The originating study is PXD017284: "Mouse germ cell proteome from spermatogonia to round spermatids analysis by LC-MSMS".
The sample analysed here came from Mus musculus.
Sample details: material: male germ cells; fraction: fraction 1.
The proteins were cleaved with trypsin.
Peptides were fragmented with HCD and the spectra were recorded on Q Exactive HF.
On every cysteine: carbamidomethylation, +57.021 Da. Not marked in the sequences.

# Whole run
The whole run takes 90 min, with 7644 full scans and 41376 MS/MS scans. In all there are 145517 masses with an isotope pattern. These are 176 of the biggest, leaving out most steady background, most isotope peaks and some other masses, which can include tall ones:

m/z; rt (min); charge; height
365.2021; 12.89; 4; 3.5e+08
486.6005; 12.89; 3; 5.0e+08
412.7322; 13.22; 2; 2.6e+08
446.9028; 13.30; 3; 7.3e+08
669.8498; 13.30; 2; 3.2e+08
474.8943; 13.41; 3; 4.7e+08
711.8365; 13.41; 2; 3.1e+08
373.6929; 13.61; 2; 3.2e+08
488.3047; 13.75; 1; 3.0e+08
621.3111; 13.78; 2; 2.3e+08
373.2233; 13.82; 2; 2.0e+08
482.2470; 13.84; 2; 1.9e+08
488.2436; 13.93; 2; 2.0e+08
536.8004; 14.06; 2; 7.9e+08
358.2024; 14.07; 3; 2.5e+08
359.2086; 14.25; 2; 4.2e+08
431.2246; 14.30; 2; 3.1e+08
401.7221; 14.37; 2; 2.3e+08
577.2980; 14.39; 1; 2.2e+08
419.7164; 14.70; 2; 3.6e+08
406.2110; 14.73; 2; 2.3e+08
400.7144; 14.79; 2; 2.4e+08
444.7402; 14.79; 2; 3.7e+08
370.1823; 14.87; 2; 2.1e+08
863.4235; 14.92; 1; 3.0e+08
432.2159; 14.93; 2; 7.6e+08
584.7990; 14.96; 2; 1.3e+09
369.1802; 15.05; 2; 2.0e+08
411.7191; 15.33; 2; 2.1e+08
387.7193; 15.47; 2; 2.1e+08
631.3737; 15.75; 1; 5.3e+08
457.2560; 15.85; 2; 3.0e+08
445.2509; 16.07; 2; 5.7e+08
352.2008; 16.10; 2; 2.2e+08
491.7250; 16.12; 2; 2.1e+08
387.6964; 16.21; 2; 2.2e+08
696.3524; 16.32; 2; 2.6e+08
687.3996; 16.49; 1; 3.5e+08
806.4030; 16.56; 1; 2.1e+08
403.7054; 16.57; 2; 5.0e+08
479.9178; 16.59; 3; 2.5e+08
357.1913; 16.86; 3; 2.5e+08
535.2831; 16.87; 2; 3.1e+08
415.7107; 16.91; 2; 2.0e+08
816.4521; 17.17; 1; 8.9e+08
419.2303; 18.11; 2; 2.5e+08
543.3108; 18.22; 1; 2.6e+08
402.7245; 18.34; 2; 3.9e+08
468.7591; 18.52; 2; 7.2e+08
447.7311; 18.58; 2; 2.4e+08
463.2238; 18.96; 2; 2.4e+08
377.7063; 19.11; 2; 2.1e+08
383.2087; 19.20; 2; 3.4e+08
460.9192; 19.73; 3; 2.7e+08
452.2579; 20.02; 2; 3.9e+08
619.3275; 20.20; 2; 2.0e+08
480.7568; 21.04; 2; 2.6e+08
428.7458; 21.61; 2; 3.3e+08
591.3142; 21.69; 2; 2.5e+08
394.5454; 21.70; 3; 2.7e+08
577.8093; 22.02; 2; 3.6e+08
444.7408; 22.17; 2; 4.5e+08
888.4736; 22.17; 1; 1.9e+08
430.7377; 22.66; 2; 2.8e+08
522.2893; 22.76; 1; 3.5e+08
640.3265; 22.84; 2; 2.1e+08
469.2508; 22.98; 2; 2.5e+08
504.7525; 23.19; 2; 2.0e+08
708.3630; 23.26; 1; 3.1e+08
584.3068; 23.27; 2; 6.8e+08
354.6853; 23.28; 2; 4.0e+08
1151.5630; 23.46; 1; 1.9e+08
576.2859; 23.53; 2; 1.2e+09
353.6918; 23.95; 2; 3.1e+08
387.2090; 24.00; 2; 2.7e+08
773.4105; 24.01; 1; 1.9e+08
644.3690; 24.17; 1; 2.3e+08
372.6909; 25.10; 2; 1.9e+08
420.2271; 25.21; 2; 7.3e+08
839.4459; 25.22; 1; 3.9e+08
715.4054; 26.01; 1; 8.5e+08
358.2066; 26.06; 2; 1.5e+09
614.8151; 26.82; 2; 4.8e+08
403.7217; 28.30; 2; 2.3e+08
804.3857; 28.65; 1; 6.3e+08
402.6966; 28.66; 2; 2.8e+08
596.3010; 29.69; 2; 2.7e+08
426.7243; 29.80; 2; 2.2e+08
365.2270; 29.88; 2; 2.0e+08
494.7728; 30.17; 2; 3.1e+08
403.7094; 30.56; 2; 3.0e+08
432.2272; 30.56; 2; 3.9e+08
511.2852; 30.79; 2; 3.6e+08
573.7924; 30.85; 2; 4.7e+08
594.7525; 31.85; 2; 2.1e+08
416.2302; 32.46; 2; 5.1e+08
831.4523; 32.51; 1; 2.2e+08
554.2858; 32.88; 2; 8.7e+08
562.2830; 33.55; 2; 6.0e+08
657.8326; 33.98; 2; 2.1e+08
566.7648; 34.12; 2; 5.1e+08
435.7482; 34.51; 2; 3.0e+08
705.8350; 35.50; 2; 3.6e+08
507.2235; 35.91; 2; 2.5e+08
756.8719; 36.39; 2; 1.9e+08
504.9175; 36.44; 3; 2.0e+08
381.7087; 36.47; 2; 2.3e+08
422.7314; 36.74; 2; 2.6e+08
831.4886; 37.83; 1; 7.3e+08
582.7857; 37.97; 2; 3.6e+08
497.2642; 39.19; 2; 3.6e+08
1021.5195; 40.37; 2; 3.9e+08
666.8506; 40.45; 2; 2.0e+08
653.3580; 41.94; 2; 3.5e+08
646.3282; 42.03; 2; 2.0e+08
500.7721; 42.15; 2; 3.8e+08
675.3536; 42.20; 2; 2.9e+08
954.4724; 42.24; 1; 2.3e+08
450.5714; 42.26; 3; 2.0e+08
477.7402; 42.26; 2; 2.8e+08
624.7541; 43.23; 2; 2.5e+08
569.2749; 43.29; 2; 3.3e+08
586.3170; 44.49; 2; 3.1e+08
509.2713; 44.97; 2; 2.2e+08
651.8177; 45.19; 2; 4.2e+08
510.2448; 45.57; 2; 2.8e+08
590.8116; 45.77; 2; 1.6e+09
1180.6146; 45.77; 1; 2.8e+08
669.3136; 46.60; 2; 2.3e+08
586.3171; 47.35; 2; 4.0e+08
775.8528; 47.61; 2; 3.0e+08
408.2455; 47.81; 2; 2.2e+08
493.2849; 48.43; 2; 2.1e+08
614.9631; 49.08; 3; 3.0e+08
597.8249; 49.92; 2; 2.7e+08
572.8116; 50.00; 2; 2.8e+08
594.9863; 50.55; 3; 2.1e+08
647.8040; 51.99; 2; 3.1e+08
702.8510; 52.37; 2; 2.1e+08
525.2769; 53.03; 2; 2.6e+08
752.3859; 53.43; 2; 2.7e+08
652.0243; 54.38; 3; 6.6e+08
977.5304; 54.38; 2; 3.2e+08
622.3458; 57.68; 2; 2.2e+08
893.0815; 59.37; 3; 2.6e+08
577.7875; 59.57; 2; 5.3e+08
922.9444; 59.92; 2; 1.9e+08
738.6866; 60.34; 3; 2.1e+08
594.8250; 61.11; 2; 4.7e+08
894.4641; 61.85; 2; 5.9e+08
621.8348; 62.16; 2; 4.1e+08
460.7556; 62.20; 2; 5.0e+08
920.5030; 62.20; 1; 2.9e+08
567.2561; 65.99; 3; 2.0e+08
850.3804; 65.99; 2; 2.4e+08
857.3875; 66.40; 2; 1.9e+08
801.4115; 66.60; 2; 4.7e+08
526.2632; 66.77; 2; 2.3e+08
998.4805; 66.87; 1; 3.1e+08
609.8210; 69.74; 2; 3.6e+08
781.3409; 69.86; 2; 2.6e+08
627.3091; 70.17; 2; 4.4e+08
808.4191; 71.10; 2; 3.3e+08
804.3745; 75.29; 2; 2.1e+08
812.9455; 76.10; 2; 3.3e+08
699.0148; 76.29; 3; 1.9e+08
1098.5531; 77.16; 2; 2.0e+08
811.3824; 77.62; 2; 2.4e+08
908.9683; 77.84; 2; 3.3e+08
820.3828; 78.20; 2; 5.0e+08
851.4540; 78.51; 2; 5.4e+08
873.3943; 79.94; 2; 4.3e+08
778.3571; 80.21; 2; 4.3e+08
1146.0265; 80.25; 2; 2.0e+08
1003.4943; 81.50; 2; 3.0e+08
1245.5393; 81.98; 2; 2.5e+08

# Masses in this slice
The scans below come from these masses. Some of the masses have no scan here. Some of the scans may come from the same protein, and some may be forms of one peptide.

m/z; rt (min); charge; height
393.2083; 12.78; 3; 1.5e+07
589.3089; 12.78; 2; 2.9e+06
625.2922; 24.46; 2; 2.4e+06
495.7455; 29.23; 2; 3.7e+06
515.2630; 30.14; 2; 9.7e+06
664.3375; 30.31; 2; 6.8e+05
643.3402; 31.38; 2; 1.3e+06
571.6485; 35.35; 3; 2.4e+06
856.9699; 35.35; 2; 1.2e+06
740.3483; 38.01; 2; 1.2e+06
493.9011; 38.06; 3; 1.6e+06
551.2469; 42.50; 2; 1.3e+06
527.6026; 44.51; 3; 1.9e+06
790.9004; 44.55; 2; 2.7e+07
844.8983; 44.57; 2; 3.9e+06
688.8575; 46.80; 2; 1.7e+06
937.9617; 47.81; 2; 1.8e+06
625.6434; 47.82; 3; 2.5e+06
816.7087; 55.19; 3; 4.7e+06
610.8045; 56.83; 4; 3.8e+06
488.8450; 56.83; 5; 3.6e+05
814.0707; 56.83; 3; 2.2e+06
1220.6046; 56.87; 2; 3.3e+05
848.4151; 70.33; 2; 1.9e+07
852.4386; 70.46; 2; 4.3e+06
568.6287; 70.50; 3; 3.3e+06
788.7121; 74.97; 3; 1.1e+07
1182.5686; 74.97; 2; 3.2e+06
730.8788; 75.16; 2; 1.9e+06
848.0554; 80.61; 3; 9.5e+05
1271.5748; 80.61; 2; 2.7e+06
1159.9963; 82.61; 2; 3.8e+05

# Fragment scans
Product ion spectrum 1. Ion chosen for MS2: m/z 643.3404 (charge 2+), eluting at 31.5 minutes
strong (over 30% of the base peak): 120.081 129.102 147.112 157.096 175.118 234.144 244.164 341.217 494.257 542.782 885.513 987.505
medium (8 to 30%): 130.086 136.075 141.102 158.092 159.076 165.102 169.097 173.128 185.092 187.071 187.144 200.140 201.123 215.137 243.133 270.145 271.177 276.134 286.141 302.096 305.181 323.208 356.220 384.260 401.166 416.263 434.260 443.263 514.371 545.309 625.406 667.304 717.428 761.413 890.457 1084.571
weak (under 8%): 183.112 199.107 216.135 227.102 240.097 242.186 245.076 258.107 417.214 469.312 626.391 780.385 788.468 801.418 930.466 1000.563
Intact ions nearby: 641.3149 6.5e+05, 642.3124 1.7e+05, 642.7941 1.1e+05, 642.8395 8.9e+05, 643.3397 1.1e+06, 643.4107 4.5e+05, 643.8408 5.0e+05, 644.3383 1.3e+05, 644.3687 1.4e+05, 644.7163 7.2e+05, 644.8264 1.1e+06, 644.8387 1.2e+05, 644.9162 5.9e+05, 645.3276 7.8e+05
What each peak is:
120.081,Imm-F
129.102,a2
130.086,y1-NH3
147.112,y1
157.096,b2
244.164,y2
270.145,internal-PAT
286.141,b3
302.096,internal-GED
323.208,y3-H2O
341.217,y3
401.166,b4
417.214,internal-PATF
434.260,y8-H2O^2
443.263,y8^2
469.312,y4
545.309,internal-PATFK
717.428,y6
788.468,y7
885.513,y8
1000.563,y9
Proposed peptides:
#1 VGEDPATFKPPK (confidence 0.99)
Source protein: Putative monooxygenase p33MONOX (P33monox, Q9DBN4)

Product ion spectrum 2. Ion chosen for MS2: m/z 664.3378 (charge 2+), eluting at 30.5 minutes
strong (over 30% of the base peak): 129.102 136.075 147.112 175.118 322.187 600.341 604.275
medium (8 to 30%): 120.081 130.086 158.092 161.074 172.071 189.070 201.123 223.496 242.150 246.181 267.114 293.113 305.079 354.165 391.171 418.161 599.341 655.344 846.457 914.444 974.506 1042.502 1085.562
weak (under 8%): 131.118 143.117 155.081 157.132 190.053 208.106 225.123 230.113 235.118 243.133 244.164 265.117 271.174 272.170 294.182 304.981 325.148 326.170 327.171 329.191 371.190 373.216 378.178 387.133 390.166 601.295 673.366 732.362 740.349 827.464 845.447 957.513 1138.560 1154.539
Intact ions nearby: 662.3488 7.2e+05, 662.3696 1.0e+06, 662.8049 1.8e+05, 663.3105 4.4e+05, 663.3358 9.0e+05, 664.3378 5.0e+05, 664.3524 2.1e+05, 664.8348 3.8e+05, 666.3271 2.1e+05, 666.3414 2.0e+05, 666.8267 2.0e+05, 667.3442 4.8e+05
What each peak is: none made
Proposed peptides: no confident match

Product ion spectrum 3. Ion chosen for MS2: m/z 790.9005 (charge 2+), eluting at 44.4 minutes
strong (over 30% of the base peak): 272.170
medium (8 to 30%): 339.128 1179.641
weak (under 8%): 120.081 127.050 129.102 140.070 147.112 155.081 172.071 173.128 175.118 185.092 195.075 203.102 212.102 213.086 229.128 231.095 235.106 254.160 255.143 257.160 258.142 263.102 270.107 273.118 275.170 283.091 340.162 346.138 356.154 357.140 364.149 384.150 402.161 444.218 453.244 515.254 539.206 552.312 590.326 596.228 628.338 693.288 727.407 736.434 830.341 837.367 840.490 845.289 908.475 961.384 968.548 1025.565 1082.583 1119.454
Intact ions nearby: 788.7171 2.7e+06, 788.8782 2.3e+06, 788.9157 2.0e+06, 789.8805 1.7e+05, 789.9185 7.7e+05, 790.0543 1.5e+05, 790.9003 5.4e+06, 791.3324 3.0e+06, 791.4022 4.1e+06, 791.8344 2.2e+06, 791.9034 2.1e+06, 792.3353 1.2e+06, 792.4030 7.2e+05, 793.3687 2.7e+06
What each peak is:
155.081,internal-PG
172.071,internal-GN
175.118,y1
203.102,a2
212.102,internal-NP
213.086,b2-H2O
231.095,b2
254.160,y2-H2O
255.143,y2-NH3
270.107,b3-H2O
272.170,y2
273.118,internal-TGN
340.162,internal-PGGQ
384.150,b4-H2O
402.161,b4
444.218,y4
453.244,internal-PGGQL
515.254,y5
539.206,b6-NH3
552.312,internal-PGGQLV
590.326,y12^2
596.228,b7-NH3
628.338,y6
727.407,y7
837.367,b9-NH3
840.490,y8
968.548,y9
1025.565,y10
1082.583,y11
1179.641,y12
Proposed peptides:
#1 ETGNPGGQLVLAGDPR (confidence 0.99)
Source protein: Putative helicase MOV-10 (Mov10, P23249)
Apparently also in the isolation window: DFTVSAMHGDMDQK, 2+, precursor 791.33. Ions: y1 147.112, b2 263.102, y2 275.170, b3 364.149, y6 693.288, y7 830.341, y8 961.384, y10 1119.454

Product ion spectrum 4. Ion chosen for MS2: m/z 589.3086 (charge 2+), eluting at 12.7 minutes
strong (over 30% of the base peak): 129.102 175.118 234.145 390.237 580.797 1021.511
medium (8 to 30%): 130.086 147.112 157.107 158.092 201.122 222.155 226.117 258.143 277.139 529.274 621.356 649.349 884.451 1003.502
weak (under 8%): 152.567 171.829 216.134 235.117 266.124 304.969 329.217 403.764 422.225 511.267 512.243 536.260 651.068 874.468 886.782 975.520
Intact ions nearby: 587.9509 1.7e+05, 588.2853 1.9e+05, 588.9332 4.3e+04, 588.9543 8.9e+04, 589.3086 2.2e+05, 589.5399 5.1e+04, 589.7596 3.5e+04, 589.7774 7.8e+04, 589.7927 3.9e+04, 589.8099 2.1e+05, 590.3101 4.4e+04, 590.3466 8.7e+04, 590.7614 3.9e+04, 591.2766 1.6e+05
What each peak is:
157.107,y1-H2O
158.092,y1-NH3
175.118,y1
226.117,internal-PQ
266.124,internal-HQ
277.139,b2-NH3
422.225,b3
511.267,y8^2
512.243,y4-NH3
529.274,y4
536.260,b4
580.797,prec-NH3^2
621.356,a5
649.349,b5
874.468,b7
884.451,y7
1003.502,b8
1021.511,y8
Proposed peptides:
#1 RHQNLPQER (confidence 0.99)
Source protein: Putative helicase MOV-10 (Mov10, P23249)

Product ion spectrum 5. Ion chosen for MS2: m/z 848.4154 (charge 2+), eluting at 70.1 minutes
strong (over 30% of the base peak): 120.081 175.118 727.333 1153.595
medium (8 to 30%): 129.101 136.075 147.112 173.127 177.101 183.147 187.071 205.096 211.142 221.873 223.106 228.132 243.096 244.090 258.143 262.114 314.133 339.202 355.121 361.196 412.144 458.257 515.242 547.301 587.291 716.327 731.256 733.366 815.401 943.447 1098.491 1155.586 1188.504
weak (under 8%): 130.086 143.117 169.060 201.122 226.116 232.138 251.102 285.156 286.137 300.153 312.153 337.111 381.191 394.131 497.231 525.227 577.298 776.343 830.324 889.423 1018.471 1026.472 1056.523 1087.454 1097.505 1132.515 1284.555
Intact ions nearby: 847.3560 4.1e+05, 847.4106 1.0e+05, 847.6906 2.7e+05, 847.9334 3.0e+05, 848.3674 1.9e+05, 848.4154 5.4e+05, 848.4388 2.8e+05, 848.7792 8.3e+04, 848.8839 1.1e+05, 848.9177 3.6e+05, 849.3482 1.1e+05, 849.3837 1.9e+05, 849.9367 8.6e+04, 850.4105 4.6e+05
What each peak is:
169.060,b2-H2O
175.118,y1
187.071,b2
228.132,internal-GGL
244.090,internal-GEG
339.202,internal-PLQ
355.121,b4-H2O
361.196,y2
412.144,b5-H2O
525.227,b6-H2O
577.298,y9^2
587.291,y4
716.327,y5
815.401,y6
1153.595,y9
Proposed peptides:
#1 EGEGGLPLQVEPEWR (confidence 0.99)
Source protein: Putative helicase MOV-10 (Mov10, P23249)

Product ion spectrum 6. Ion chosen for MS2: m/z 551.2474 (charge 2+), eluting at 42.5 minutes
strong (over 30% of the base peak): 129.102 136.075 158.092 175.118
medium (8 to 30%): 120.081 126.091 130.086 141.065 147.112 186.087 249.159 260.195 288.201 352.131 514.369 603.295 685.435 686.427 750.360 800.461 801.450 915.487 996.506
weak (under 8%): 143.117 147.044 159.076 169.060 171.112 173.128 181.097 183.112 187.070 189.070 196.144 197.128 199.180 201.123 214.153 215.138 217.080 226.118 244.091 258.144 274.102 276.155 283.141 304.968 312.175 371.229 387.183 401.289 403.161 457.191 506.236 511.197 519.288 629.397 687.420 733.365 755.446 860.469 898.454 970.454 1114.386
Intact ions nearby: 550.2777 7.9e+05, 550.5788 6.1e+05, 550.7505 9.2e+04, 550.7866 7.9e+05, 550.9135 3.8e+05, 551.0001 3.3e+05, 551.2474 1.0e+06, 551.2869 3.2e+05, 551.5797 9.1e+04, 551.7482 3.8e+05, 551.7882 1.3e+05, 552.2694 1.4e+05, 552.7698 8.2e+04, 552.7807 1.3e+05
What each peak is:
120.081,Imm-F
129.102,y1-H2O
130.086,y1-NH3
136.075,Imm-Y
147.112,y1
189.070,b2
258.144,y2-H2O
276.155,y2
352.131,b3
387.183,y3-H2O
457.191,internal-PTEE
506.236,y4
603.295,y5
750.360,y6
970.454,y8
Proposed peptides:
#1 MGYFPTEEK (confidence 0.99)
Source protein: Claspin (Clspn, Q80YR7)

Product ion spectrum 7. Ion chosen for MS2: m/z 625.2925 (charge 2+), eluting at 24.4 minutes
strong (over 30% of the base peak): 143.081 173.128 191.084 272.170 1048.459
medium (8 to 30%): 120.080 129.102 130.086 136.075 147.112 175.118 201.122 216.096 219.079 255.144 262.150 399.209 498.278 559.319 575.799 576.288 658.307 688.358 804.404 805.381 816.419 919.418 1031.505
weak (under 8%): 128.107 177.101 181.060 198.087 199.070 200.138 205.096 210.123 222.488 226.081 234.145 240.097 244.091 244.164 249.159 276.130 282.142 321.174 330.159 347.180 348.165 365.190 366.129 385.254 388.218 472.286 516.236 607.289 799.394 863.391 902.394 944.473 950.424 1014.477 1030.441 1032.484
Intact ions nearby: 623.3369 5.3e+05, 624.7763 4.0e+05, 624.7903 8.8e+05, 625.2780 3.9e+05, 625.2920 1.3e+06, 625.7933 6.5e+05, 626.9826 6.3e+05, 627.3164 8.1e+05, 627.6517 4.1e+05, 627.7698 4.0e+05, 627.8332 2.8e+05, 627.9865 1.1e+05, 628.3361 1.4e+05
What each peak is:
175.118,y1
191.084,a2
219.079,b2
255.144,y2-NH3
272.170,y2
385.254,y3
472.286,y4
559.319,y5
688.358,y6
799.394,y7-NH3
816.419,y7
944.473,y8
1014.477,y9-NH3
1031.505,y9
Proposed peptides:
#1 SMSQQESSIPR (confidence 0.99)
Source protein: Claspin (Clspn, Q80YR7)

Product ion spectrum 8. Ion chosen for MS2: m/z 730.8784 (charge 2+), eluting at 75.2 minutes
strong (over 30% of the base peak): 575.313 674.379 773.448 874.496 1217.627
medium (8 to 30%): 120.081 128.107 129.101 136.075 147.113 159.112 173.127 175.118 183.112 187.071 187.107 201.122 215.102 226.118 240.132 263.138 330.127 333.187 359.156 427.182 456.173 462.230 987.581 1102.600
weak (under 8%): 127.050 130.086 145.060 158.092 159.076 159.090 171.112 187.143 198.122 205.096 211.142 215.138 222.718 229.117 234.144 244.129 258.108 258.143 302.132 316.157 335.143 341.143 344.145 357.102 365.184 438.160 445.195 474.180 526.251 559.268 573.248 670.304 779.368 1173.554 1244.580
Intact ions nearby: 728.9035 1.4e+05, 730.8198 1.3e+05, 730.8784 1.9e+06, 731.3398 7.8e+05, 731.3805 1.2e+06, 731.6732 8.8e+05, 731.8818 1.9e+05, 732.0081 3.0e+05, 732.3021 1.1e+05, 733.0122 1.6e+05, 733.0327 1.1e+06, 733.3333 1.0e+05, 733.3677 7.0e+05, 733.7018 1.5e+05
What each peak is:
127.050,b2-H2O
145.060,b2
158.092,y1-NH3
159.076,internal-SA
159.112,internal-SV-CO
173.127,internal-TV-CO
175.118,y1
183.112,internal-TV-H2O
187.107,internal-SV
187.143,internal-LT-CO
201.122,internal-TV
215.102,internal-VD
215.138,internal-LT
226.118,b3-H2O
229.117,internal-DL
244.129,b3
302.132,internal-SVD
316.157,y3-NH3
330.127,internal-VDD
333.187,y3
341.143,b4-H2O
344.145,internal-DDL
359.156,b4
445.195,internal-DDLT
456.173,b5-H2O
462.230,y4
474.180,b5
575.313,y5
670.304,b7-H2O
674.379,y6
773.448,y7
874.496,y8
987.581,y9
1102.600,y10
1217.627,y11
Proposed peptides:
#1 GSVDDLTVVLESAR (confidence 0.99)
Source protein: URB2 ribosome biogenesis 2 homolog (S. cerevisiae) (Urb2, E9Q7L1)

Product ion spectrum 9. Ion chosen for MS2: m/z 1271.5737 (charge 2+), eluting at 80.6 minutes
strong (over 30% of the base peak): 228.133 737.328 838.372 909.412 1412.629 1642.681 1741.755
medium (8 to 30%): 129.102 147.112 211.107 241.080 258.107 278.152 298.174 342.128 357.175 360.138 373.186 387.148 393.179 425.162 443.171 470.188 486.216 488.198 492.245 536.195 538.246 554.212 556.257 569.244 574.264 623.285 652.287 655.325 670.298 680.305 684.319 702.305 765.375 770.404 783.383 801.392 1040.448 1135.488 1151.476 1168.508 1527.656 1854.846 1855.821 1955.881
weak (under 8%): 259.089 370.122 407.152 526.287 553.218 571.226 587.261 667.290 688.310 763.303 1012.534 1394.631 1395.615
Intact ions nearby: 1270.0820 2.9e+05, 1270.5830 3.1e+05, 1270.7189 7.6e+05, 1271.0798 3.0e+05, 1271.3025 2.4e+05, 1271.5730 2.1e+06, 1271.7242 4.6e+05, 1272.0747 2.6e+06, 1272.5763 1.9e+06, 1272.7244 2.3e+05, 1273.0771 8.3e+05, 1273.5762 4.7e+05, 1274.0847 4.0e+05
What each peak is:
129.102,y1-H2O
147.112,y1
211.107,b2-NH3
228.133,b2
241.080,internal-EE-H2O
258.107,internal-QE
259.089,internal-EE
278.152,y2
342.128,internal-EET-H2O
357.175,b3
360.138,internal-EET
373.186,internal-PFQ
387.148,internal-QEE
393.179,y3
486.216,b4
488.198,internal-QEET
492.245,y4
587.261,b5
623.285,y5
670.298,b6-H2O
680.305,y6
688.310,b6
737.328,y7
783.383,b7-H2O
801.392,b7
838.372,y8
909.412,y9
1040.448,y10
1151.476,y11-NH3
1168.508,y11
1412.629,y13
1527.656,y14
1642.681,y15
1741.755,y16
1854.846,y17
1955.881,y18
Proposed peptides:
#1 VQEETTLVDDPFQMATGGMVDMK (confidence 0.99)
Source protein: Splicing factor C9orf78 homolog (Q3TQI7)

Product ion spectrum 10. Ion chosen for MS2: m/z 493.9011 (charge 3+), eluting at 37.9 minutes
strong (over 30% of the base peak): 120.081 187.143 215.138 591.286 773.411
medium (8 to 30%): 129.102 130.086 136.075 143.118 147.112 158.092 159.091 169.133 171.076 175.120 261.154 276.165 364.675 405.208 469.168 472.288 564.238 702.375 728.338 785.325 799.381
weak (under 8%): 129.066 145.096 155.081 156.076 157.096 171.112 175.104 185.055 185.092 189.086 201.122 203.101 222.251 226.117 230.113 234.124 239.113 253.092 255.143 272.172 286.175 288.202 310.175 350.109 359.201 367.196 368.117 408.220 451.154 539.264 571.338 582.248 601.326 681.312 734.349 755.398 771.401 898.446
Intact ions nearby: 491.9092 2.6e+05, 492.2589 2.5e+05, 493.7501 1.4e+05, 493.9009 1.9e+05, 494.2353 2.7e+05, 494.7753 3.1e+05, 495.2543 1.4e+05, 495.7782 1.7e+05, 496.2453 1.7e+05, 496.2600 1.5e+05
What each peak is:
158.092,y1-NH3
159.091,Imm-W
175.120,y1
276.165,y2
350.109,b3-H2O
364.675,y5^2
368.117,b3
405.208,y3
451.154,b4-H2O
469.168,b4
564.238,b5-H2O
582.248,b5
591.286,y4
681.312,b6
728.338,y5
734.349,b7-H2O
799.381,y6
898.446,y7
Proposed peptides:
#1 DDHTIVAHWETR (confidence 0.99)
Source protein: URB2 ribosome biogenesis 2 homolog (S. cerevisiae) (Urb2, E9Q7L1)

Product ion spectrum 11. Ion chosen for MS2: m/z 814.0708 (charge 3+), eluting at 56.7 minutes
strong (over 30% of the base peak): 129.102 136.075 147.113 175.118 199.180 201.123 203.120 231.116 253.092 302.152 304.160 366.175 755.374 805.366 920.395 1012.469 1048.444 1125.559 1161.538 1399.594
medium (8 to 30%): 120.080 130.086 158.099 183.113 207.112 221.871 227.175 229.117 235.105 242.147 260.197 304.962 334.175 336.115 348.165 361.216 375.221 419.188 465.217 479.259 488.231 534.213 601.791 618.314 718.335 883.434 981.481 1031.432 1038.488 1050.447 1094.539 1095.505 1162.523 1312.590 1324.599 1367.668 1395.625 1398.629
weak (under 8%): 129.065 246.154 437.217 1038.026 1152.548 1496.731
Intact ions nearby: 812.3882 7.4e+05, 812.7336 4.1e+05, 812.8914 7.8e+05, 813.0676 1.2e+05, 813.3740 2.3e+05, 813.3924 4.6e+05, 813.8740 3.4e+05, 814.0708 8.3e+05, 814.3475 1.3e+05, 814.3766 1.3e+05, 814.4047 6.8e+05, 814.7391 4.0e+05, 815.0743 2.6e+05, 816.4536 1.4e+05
What each peak is:
136.075,Imm-Y
175.118,y1
253.092,b2
348.165,b3-H2O
361.216,y3
366.175,b3
479.259,b4
601.791,b10^2
618.314,y5
755.374,y6
883.434,y7
981.481,y16^2
1012.469,y8
1038.026,y17^2
1125.559,y9
1367.668,y11
1496.731,y12
Proposed peptides:
#1 HDLLSSYKEELLEQHQESVR (confidence 0.99)
Source protein: URB2 ribosome biogenesis 2 homolog (S. cerevisiae) (Urb2, E9Q7L1)

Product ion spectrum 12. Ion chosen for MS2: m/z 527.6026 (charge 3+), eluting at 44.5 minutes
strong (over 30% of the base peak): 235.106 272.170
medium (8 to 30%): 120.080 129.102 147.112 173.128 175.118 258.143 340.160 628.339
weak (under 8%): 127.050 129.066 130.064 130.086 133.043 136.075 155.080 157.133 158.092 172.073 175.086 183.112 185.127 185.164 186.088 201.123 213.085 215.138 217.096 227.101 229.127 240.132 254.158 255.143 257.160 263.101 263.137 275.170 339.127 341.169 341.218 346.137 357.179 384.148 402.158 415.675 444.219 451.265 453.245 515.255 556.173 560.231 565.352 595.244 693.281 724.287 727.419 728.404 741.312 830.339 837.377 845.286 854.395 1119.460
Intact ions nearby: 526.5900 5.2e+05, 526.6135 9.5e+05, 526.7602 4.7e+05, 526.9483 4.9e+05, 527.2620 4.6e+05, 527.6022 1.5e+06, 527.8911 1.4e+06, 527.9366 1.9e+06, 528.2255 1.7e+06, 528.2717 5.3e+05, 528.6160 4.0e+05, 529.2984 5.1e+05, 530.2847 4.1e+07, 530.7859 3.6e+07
Same neutral mass as scan 3, in a different charge state and at about the same time. The peaks in common include scan 3's b4, y1, y2, y4, y5 and y6.
What each peak is:
129.066,internal-AG
155.080,internal-PG
157.133,internal-LA-CO
158.092,y1-NH3
172.073,internal-GN
175.118,y1
185.127,internal-LA
186.088,internal-GQ
213.085,b2-H2O
254.158,y2-H2O
255.143,y2-NH3
272.170,y2
340.160,internal-PGGQ
341.218,internal-QLV
384.148,b4-H2O
402.158,b4
444.219,y4
453.245,internal-PGGQL
515.255,y5
595.244,b7-H2O
628.339,y6
724.287,b8-NH3
741.312,b8
854.395,b9
Proposed peptides:
#1 ETGNPGGQLVLAGDPR (confidence 0.99)
Source protein: Putative helicase MOV-10 (Mov10, P23249)

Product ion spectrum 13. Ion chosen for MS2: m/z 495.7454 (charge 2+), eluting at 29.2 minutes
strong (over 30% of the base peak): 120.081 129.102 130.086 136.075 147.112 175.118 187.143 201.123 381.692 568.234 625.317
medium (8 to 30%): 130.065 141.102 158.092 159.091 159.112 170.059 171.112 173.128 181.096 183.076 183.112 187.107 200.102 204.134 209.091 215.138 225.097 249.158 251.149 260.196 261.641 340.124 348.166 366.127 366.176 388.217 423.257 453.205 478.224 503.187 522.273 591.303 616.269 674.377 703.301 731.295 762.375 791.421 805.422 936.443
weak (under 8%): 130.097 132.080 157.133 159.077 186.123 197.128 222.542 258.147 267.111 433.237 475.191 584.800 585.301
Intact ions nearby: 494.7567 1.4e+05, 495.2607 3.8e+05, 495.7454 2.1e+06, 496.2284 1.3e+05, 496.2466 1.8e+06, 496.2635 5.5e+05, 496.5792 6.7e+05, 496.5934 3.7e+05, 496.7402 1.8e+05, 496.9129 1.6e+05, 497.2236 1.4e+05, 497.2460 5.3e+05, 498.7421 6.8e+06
What each peak is:
129.102,y1-H2O
130.086,y1-NH3
136.075,Imm-Y
147.112,y1
201.123,a2
225.097,internal-HS
251.149,internal-LH
260.196,y2
340.124,internal-HSD
348.166,b3-H2O
366.127,internal-SDY
366.176,b3
381.692,y6^2
423.257,y3
453.205,b4
503.187,internal-HSDY
568.234,b5
625.317,y5
703.301,a6
731.295,b6
762.375,y6
Proposed peptides:
#1 DLHSDYLK (confidence 0.99)
Source protein: URB2 ribosome biogenesis 2 homolog (S. cerevisiae) (Urb2, E9Q7L1)

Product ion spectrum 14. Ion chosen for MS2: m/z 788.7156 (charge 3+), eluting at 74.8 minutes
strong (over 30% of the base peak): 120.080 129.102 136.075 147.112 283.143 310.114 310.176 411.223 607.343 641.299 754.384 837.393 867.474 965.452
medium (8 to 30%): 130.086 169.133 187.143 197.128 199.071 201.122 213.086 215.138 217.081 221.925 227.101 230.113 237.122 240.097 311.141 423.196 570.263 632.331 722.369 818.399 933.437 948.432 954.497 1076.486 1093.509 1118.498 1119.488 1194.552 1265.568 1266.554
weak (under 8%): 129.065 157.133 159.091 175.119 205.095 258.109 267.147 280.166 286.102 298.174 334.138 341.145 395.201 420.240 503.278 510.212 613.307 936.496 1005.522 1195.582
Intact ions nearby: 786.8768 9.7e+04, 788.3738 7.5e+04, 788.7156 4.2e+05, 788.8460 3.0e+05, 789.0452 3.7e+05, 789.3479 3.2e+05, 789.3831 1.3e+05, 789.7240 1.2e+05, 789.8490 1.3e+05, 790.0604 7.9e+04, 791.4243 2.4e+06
What each peak is:
120.080,Imm-F
129.102,y1-H2O
130.086,y1-NH3
136.075,Imm-Y
147.112,y1
169.133,internal-PV-CO
197.128,internal-PV
199.071,internal-SE-H2O
201.122,internal-LS
213.086,internal-DP
217.081,internal-SE
230.113,internal-TQ
280.166,internal-PVT-H2O
298.174,internal-PVT
310.114,b3
310.176,y2
395.201,a4
411.223,y3
423.196,b4
570.263,b5
607.343,y5
613.307,a6
641.299,b6
722.369,y6
754.384,b7
837.393,y7
867.474,b8
936.496,b9-H2O
948.432,y8-NH3
954.497,b9
965.452,y8
1076.486,y9-NH3
1093.509,y9
1194.552,y10
Proposed peptides:
#1 GDHLFALLSSETQQDDPVTYK (confidence 0.99)
Source protein: Putative helicase MOV-10 (Mov10, P23249)

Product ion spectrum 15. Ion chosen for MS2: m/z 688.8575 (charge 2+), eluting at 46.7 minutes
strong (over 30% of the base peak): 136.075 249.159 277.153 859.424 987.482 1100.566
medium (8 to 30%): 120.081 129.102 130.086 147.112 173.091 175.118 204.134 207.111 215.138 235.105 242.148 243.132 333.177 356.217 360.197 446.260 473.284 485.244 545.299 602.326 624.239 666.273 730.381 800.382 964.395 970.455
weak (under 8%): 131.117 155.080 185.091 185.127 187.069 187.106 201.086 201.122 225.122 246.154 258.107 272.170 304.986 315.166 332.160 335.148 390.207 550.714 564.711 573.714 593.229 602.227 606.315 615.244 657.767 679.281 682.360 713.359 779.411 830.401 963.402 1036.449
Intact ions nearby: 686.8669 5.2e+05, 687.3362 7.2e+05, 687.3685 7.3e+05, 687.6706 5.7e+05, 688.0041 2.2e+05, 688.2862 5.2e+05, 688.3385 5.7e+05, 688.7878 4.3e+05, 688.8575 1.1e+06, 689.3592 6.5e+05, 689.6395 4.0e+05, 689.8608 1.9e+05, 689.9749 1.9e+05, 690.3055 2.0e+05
What each peak is:
136.075,Imm-Y
175.118,y1
215.138,internal-EL-CO
225.122,internal-EL-H2O
242.148,internal-LQ
243.132,internal-EL
246.154,y2
249.159,a2
258.107,internal-QE
277.153,b2
360.197,y3
473.284,y4
485.244,y8-H2O^2
602.326,y5
713.359,y6-NH3
730.381,y6
859.424,y7
970.455,y8-NH3
987.482,y8
1100.566,y9
Proposed peptides:
#1 LYLQEQELNAR (confidence 0.99)
Source protein: Ubiquitin carboxyl-terminal hydrolase 38 (Usp38, Q8BW70)

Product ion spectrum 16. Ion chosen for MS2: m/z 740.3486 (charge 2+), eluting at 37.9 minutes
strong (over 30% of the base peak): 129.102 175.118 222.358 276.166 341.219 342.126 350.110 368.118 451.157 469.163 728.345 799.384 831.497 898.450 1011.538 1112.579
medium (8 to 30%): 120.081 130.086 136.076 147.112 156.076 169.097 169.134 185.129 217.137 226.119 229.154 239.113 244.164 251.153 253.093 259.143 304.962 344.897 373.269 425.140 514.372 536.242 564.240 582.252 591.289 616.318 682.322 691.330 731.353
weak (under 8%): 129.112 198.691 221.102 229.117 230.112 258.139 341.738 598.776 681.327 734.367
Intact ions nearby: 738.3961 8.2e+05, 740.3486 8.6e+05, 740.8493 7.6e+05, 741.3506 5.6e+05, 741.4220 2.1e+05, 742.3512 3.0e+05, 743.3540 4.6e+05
The same neutral mass as scan 10, at another charge and at about the same time. Shared peaks include that scan's b5, b6, y1, y2, y4, y5, y6 and y7.
What each peak is:
129.112,Imm-R
175.118,y1
221.102,internal-HT-H2O
239.113,internal-HT
253.093,internal-DH
259.143,y2-NH3
276.166,y2
350.110,b3-H2O
368.118,b3
451.157,b4-H2O
469.163,b4
564.240,b5-H2O
582.252,b5
591.289,y4
616.318,y10-H2O^2
681.327,b6
728.345,y5
731.353,prec-H2O^2
799.384,y6
898.450,y7
1011.538,y8
1112.579,y9
Proposed peptides:
#1 DDHTIVAHWETR (confidence 0.99)
Source protein: URB2 ribosome biogenesis 2 homolog (S. cerevisiae) (Urb2, E9Q7L1)

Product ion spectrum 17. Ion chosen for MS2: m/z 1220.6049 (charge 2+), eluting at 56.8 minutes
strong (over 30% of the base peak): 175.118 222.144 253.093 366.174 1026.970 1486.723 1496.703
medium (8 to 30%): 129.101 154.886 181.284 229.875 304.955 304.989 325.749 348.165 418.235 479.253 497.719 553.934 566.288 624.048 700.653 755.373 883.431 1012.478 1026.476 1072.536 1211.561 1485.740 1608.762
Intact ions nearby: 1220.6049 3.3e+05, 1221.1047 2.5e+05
The same neutral mass as scan 11, in a different charge state and at about the same time. The peaks in common include scan 11's b2, b3, b4, y1, y6, y7, y8 and y12.
What each peak is:
175.118,y1
253.093,b2
348.165,b3-H2O
366.174,b3
479.253,b4
566.288,b5
755.373,y6
883.431,y7
1012.478,y8
1496.703,y12
Proposed peptides:
#1 HDLLSSYKEELLEQHQESVR (confidence 0.90)
Source protein: URB2 ribosome biogenesis 2 homolog (S. cerevisiae) (Urb2, E9Q7L1)

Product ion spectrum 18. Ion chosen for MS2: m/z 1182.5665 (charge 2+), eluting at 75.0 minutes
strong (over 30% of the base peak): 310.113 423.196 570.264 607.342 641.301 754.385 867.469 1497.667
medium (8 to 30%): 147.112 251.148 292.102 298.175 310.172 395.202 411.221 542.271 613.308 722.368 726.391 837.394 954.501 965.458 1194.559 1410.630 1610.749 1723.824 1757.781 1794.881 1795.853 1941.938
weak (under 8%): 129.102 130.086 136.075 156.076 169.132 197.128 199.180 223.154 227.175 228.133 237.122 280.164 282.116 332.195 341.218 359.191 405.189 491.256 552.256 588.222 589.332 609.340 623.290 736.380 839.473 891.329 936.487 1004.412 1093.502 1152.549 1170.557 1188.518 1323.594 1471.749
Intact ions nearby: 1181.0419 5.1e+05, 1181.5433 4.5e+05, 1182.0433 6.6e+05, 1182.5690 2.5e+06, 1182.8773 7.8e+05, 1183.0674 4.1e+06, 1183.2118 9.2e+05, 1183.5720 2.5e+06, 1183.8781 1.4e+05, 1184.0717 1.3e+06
Same neutral mass as scan 14, at another charge and at about the same time. Recurring here: that scan's y2, y3, y5, y6, y7, y8, y9 and y10.
What each peak is:
129.102,y1-H2O
130.086,y1-NH3
136.075,Imm-Y
147.112,y1
169.132,internal-PV-CO
197.128,internal-PV
199.180,internal-LL-CO
223.154,internal-HL-CO
227.175,internal-LL
251.148,internal-HL
280.164,internal-PVT-H2O
282.116,a3
292.102,b3-H2O
298.175,internal-PVT
310.113,b3
310.172,y2
332.195,internal-LFA
395.202,a4
405.189,b4-H2O
411.221,y3
423.196,b4
542.271,a5
552.256,b5-H2O
570.264,b5
589.332,y5-H2O
607.342,y5
613.308,a6
623.290,b6-H2O
641.301,b6
722.368,y6
726.391,a7
736.380,b7-H2O
754.385,b7
837.394,y7
839.473,a8
867.469,b8
936.487,b9-H2O
954.501,b9
965.458,y8
1093.502,y9
1152.549,b11-H2O
1194.559,y10
1323.594,y11
1410.630,y12
1497.667,y13
1610.749,y14
1723.824,y15
1757.781,b16
1794.881,y16
1941.938,y17
Proposed peptides:
#1 GDHLFALLSSETQQDDPVTYK (confidence 0.99)
Source protein: Putative helicase MOV-10 (Mov10, P23249)

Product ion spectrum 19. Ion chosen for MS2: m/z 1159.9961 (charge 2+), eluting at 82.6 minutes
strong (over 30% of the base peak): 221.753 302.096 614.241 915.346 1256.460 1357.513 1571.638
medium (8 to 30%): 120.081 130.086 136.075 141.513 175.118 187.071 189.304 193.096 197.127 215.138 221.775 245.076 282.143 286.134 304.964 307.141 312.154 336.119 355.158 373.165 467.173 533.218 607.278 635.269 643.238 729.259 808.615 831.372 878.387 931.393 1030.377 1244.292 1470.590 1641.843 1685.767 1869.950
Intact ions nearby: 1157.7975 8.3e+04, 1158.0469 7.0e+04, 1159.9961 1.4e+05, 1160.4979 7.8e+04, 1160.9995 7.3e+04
What each peak is:
120.081,Imm-F
130.086,y1-NH3
136.075,Imm-Y
187.071,internal-EG
193.096,a2
197.127,internal-LT-H2O
215.138,internal-LT
245.076,internal-DE
302.096,internal-DEG
307.141,y2
336.119,b3
467.173,y3
614.241,y4
635.269,b6
643.238,internal-PEDWD
729.259,y5
831.372,b8-H2O
915.346,y6
1030.377,y7
1256.460,y9
1357.513,y10
1470.590,y11
1571.638,y12
Proposed peptides:
#1 GYDEGLLTLTPEDWDFCCK (confidence 0.99)
Source protein: 5'-nucleotidase domain-containing protein 1 (Nt5dc1, Q8C5P5)

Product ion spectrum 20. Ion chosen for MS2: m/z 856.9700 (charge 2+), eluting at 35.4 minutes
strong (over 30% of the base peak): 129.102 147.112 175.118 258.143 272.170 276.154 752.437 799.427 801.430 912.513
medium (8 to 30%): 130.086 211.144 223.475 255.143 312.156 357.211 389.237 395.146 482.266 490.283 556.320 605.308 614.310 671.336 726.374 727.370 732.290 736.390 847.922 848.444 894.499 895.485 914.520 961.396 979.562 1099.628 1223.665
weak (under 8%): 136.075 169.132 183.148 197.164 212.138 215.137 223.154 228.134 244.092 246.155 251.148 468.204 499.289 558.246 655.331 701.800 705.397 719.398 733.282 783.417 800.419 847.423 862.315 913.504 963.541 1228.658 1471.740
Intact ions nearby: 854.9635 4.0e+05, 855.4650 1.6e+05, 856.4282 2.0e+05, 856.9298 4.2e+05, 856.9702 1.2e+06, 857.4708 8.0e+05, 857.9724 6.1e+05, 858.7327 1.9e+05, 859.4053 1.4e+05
What each peak is:
129.102,y1-H2O
130.086,y1-NH3
147.112,y1
183.148,internal-IP-CO
211.144,internal-IP
215.137,internal-TL
244.092,internal-DQ
258.143,y2-H2O
276.154,y2
312.156,internal-PVD
357.211,b3
389.237,y3
490.283,y4
605.308,y5
614.310,b5
671.336,b6
719.398,b13^2
727.370,y13-H2O^2
736.390,y13^2
783.417,y7-H2O
799.427,b7
801.430,y7
894.499,b8-H2O
895.485,b8-NH3
912.513,b8
914.520,y8
1099.628,y10
1223.665,b11
1228.658,y11
1471.740,y13
Proposed peptides:
#1 KIDQEGKIPVDTLEK (confidence 0.99)
Source protein: Complex I assembly factor ACAD9, mitochondrial (Acad9, Q8JZN5)

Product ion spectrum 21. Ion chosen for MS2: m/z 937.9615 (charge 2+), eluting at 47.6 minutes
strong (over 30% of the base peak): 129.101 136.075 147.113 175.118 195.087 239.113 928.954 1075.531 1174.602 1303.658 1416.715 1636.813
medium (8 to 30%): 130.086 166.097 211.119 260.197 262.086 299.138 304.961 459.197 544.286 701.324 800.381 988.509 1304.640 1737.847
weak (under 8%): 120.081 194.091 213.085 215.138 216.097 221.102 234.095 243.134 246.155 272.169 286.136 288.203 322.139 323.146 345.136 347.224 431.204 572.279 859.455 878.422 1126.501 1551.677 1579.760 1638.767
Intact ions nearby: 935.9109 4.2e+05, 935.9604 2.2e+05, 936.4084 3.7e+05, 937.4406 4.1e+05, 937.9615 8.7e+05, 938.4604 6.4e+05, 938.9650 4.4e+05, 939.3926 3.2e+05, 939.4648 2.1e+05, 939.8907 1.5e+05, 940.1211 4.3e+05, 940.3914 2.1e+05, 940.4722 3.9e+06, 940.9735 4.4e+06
What each peak is:
136.075,Imm-Y
175.118,y1
211.119,a2
215.138,internal-LE-CO
216.097,internal-QS
221.102,b2-H2O
239.113,b2
243.134,internal-LE
322.139,internal-TGY
345.136,internal-SEQ
431.204,a4
459.197,b4
544.286,a5
572.279,b5
701.324,b6
800.381,b7
859.455,y7
928.954,prec-H2O^2
988.509,y8
1075.531,y9
1126.501,b10-H2O
1174.602,y10
1303.658,y11
1416.715,y12
1636.813,y14
1737.847,y15
Proposed peptides:
#1 HTGYLEVSEQSQELVR (confidence 0.99)
Source protein: tRNA methyltransferase 10 homolog C (Trmt10c, Q3UFY8)

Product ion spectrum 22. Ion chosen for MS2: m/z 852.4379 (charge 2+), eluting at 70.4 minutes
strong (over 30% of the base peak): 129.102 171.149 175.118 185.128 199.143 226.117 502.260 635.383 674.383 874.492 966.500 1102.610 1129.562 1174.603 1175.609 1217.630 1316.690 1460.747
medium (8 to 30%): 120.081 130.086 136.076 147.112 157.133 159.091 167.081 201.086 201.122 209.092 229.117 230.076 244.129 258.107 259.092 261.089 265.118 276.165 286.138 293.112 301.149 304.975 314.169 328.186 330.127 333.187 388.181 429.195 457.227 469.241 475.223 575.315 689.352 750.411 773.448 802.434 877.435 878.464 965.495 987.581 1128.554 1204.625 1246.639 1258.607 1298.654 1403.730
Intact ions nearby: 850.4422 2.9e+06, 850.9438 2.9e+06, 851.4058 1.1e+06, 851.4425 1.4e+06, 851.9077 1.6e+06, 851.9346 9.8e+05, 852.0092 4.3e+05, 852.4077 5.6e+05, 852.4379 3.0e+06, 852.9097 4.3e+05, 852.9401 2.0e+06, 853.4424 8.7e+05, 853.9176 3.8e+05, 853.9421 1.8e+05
Against scan 8, this peptide measures about 243.12 Da heavier. Shared peaks include scan 8's y3, y5, y6, y7, y8, y9, y10 and y11. Shifted by that mass: scan 8's b2 to 388.181 (b4 here).
What each peak is:
175.118,y1
226.117,b2-H2O
244.129,b2
301.149,b3
330.127,internal-VDD
333.187,y3
388.181,b4
469.241,b5-H2O
575.315,y5
674.383,y6
773.448,y7
874.492,y8
987.581,y9
1102.610,y10
1129.562,b11
1217.630,y11
1316.690,y12
1403.730,y13
1460.747,y14
Proposed peptides:
#1 DKGSVDDLTVVLESAR (confidence 0.99)
Source protein: URB2 ribosome biogenesis 2 homolog (S. cerevisiae) (Urb2, E9Q7L1)

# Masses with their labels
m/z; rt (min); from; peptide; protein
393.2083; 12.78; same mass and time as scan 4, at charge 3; RHQNLPQER; Mov10
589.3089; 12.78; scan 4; RHQNLPQER; Mov10
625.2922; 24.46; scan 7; SMSQQESSIPR; Clspn
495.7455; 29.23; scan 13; DLHSDYLK; Urb2
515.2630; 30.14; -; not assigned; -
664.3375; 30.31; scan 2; not assigned; -
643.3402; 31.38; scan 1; VGEDPATFKPPK; P33monox
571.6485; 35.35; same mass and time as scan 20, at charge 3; KIDQEGKIPVDTLEK; Acad9
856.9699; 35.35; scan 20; KIDQEGKIPVDTLEK; Acad9
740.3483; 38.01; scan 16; DDHTIVAHWETR; Urb2
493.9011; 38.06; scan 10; DDHTIVAHWETR; Urb2
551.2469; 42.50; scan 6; MGYFPTEEK; Clspn
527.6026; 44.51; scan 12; ETGNPGGQLVLAGDPR; Mov10
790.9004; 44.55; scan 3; ETGNPGGQLVLAGDPR; Mov10
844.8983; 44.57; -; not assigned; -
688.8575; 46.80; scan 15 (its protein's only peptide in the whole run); LYLQEQELNAR; Usp38 (rests on one peptide)
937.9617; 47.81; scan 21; HTGYLEVSEQSQELVR; Trmt10c
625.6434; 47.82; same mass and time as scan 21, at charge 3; HTGYLEVSEQSQELVR; Trmt10c
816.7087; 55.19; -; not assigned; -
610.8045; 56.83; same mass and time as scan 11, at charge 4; HDLLSSYKEELLEQHQESVR; Urb2
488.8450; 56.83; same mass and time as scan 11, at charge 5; HDLLSSYKEELLEQHQESVR; Urb2
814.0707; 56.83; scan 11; HDLLSSYKEELLEQHQESVR; Urb2
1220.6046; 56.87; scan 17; HDLLSSYKEELLEQHQESVR; Urb2
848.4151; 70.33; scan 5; EGEGGLPLQVEPEWR; Mov10
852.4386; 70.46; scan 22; DKGSVDDLTVVLESAR; Urb2
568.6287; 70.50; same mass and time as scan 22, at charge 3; DKGSVDDLTVVLESAR; Urb2
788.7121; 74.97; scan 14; GDHLFALLSSETQQDDPVTYK; Mov10
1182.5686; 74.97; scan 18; GDHLFALLSSETQQDDPVTYK; Mov10
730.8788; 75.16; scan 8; GSVDDLTVVLESAR; Urb2
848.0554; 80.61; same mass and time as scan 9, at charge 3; VQEETTLVDDPFQMATGGMVDMK; Splicing factor C9orf78 homolog (Q3TQI7)
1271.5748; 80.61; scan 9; VQEETTLVDDPFQMATGGMVDMK; Splicing factor C9orf78 homolog (Q3TQI7)
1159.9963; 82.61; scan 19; GYDEGLLTLTPEDWDFCCK; Nt5dc1

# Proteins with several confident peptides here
- Scans 3, 4, 5, 12, 14 and 18: 4 peptides of Putative helicase MOV-10 (Mov10, P23249). These scans cover residues 395-415, 668-683 and 978-1001 of its 1004 residues.
- Scans 6 and 7: 2 peptides of Claspin (Clspn, Q80YR7). These scans cover residues 422-432 and 713-721 of its 1315 residues.
- Scans 8, 10, 11, 13, 16, 17 and 22: 5 peptides of URB2 ribosome biogenesis 2 homolog (S. cerevisiae) (Urb2, E9Q7L1). These scans cover residues 248-267, 845-856, 1411-1426 and 1503-1510 of its 1524 residues.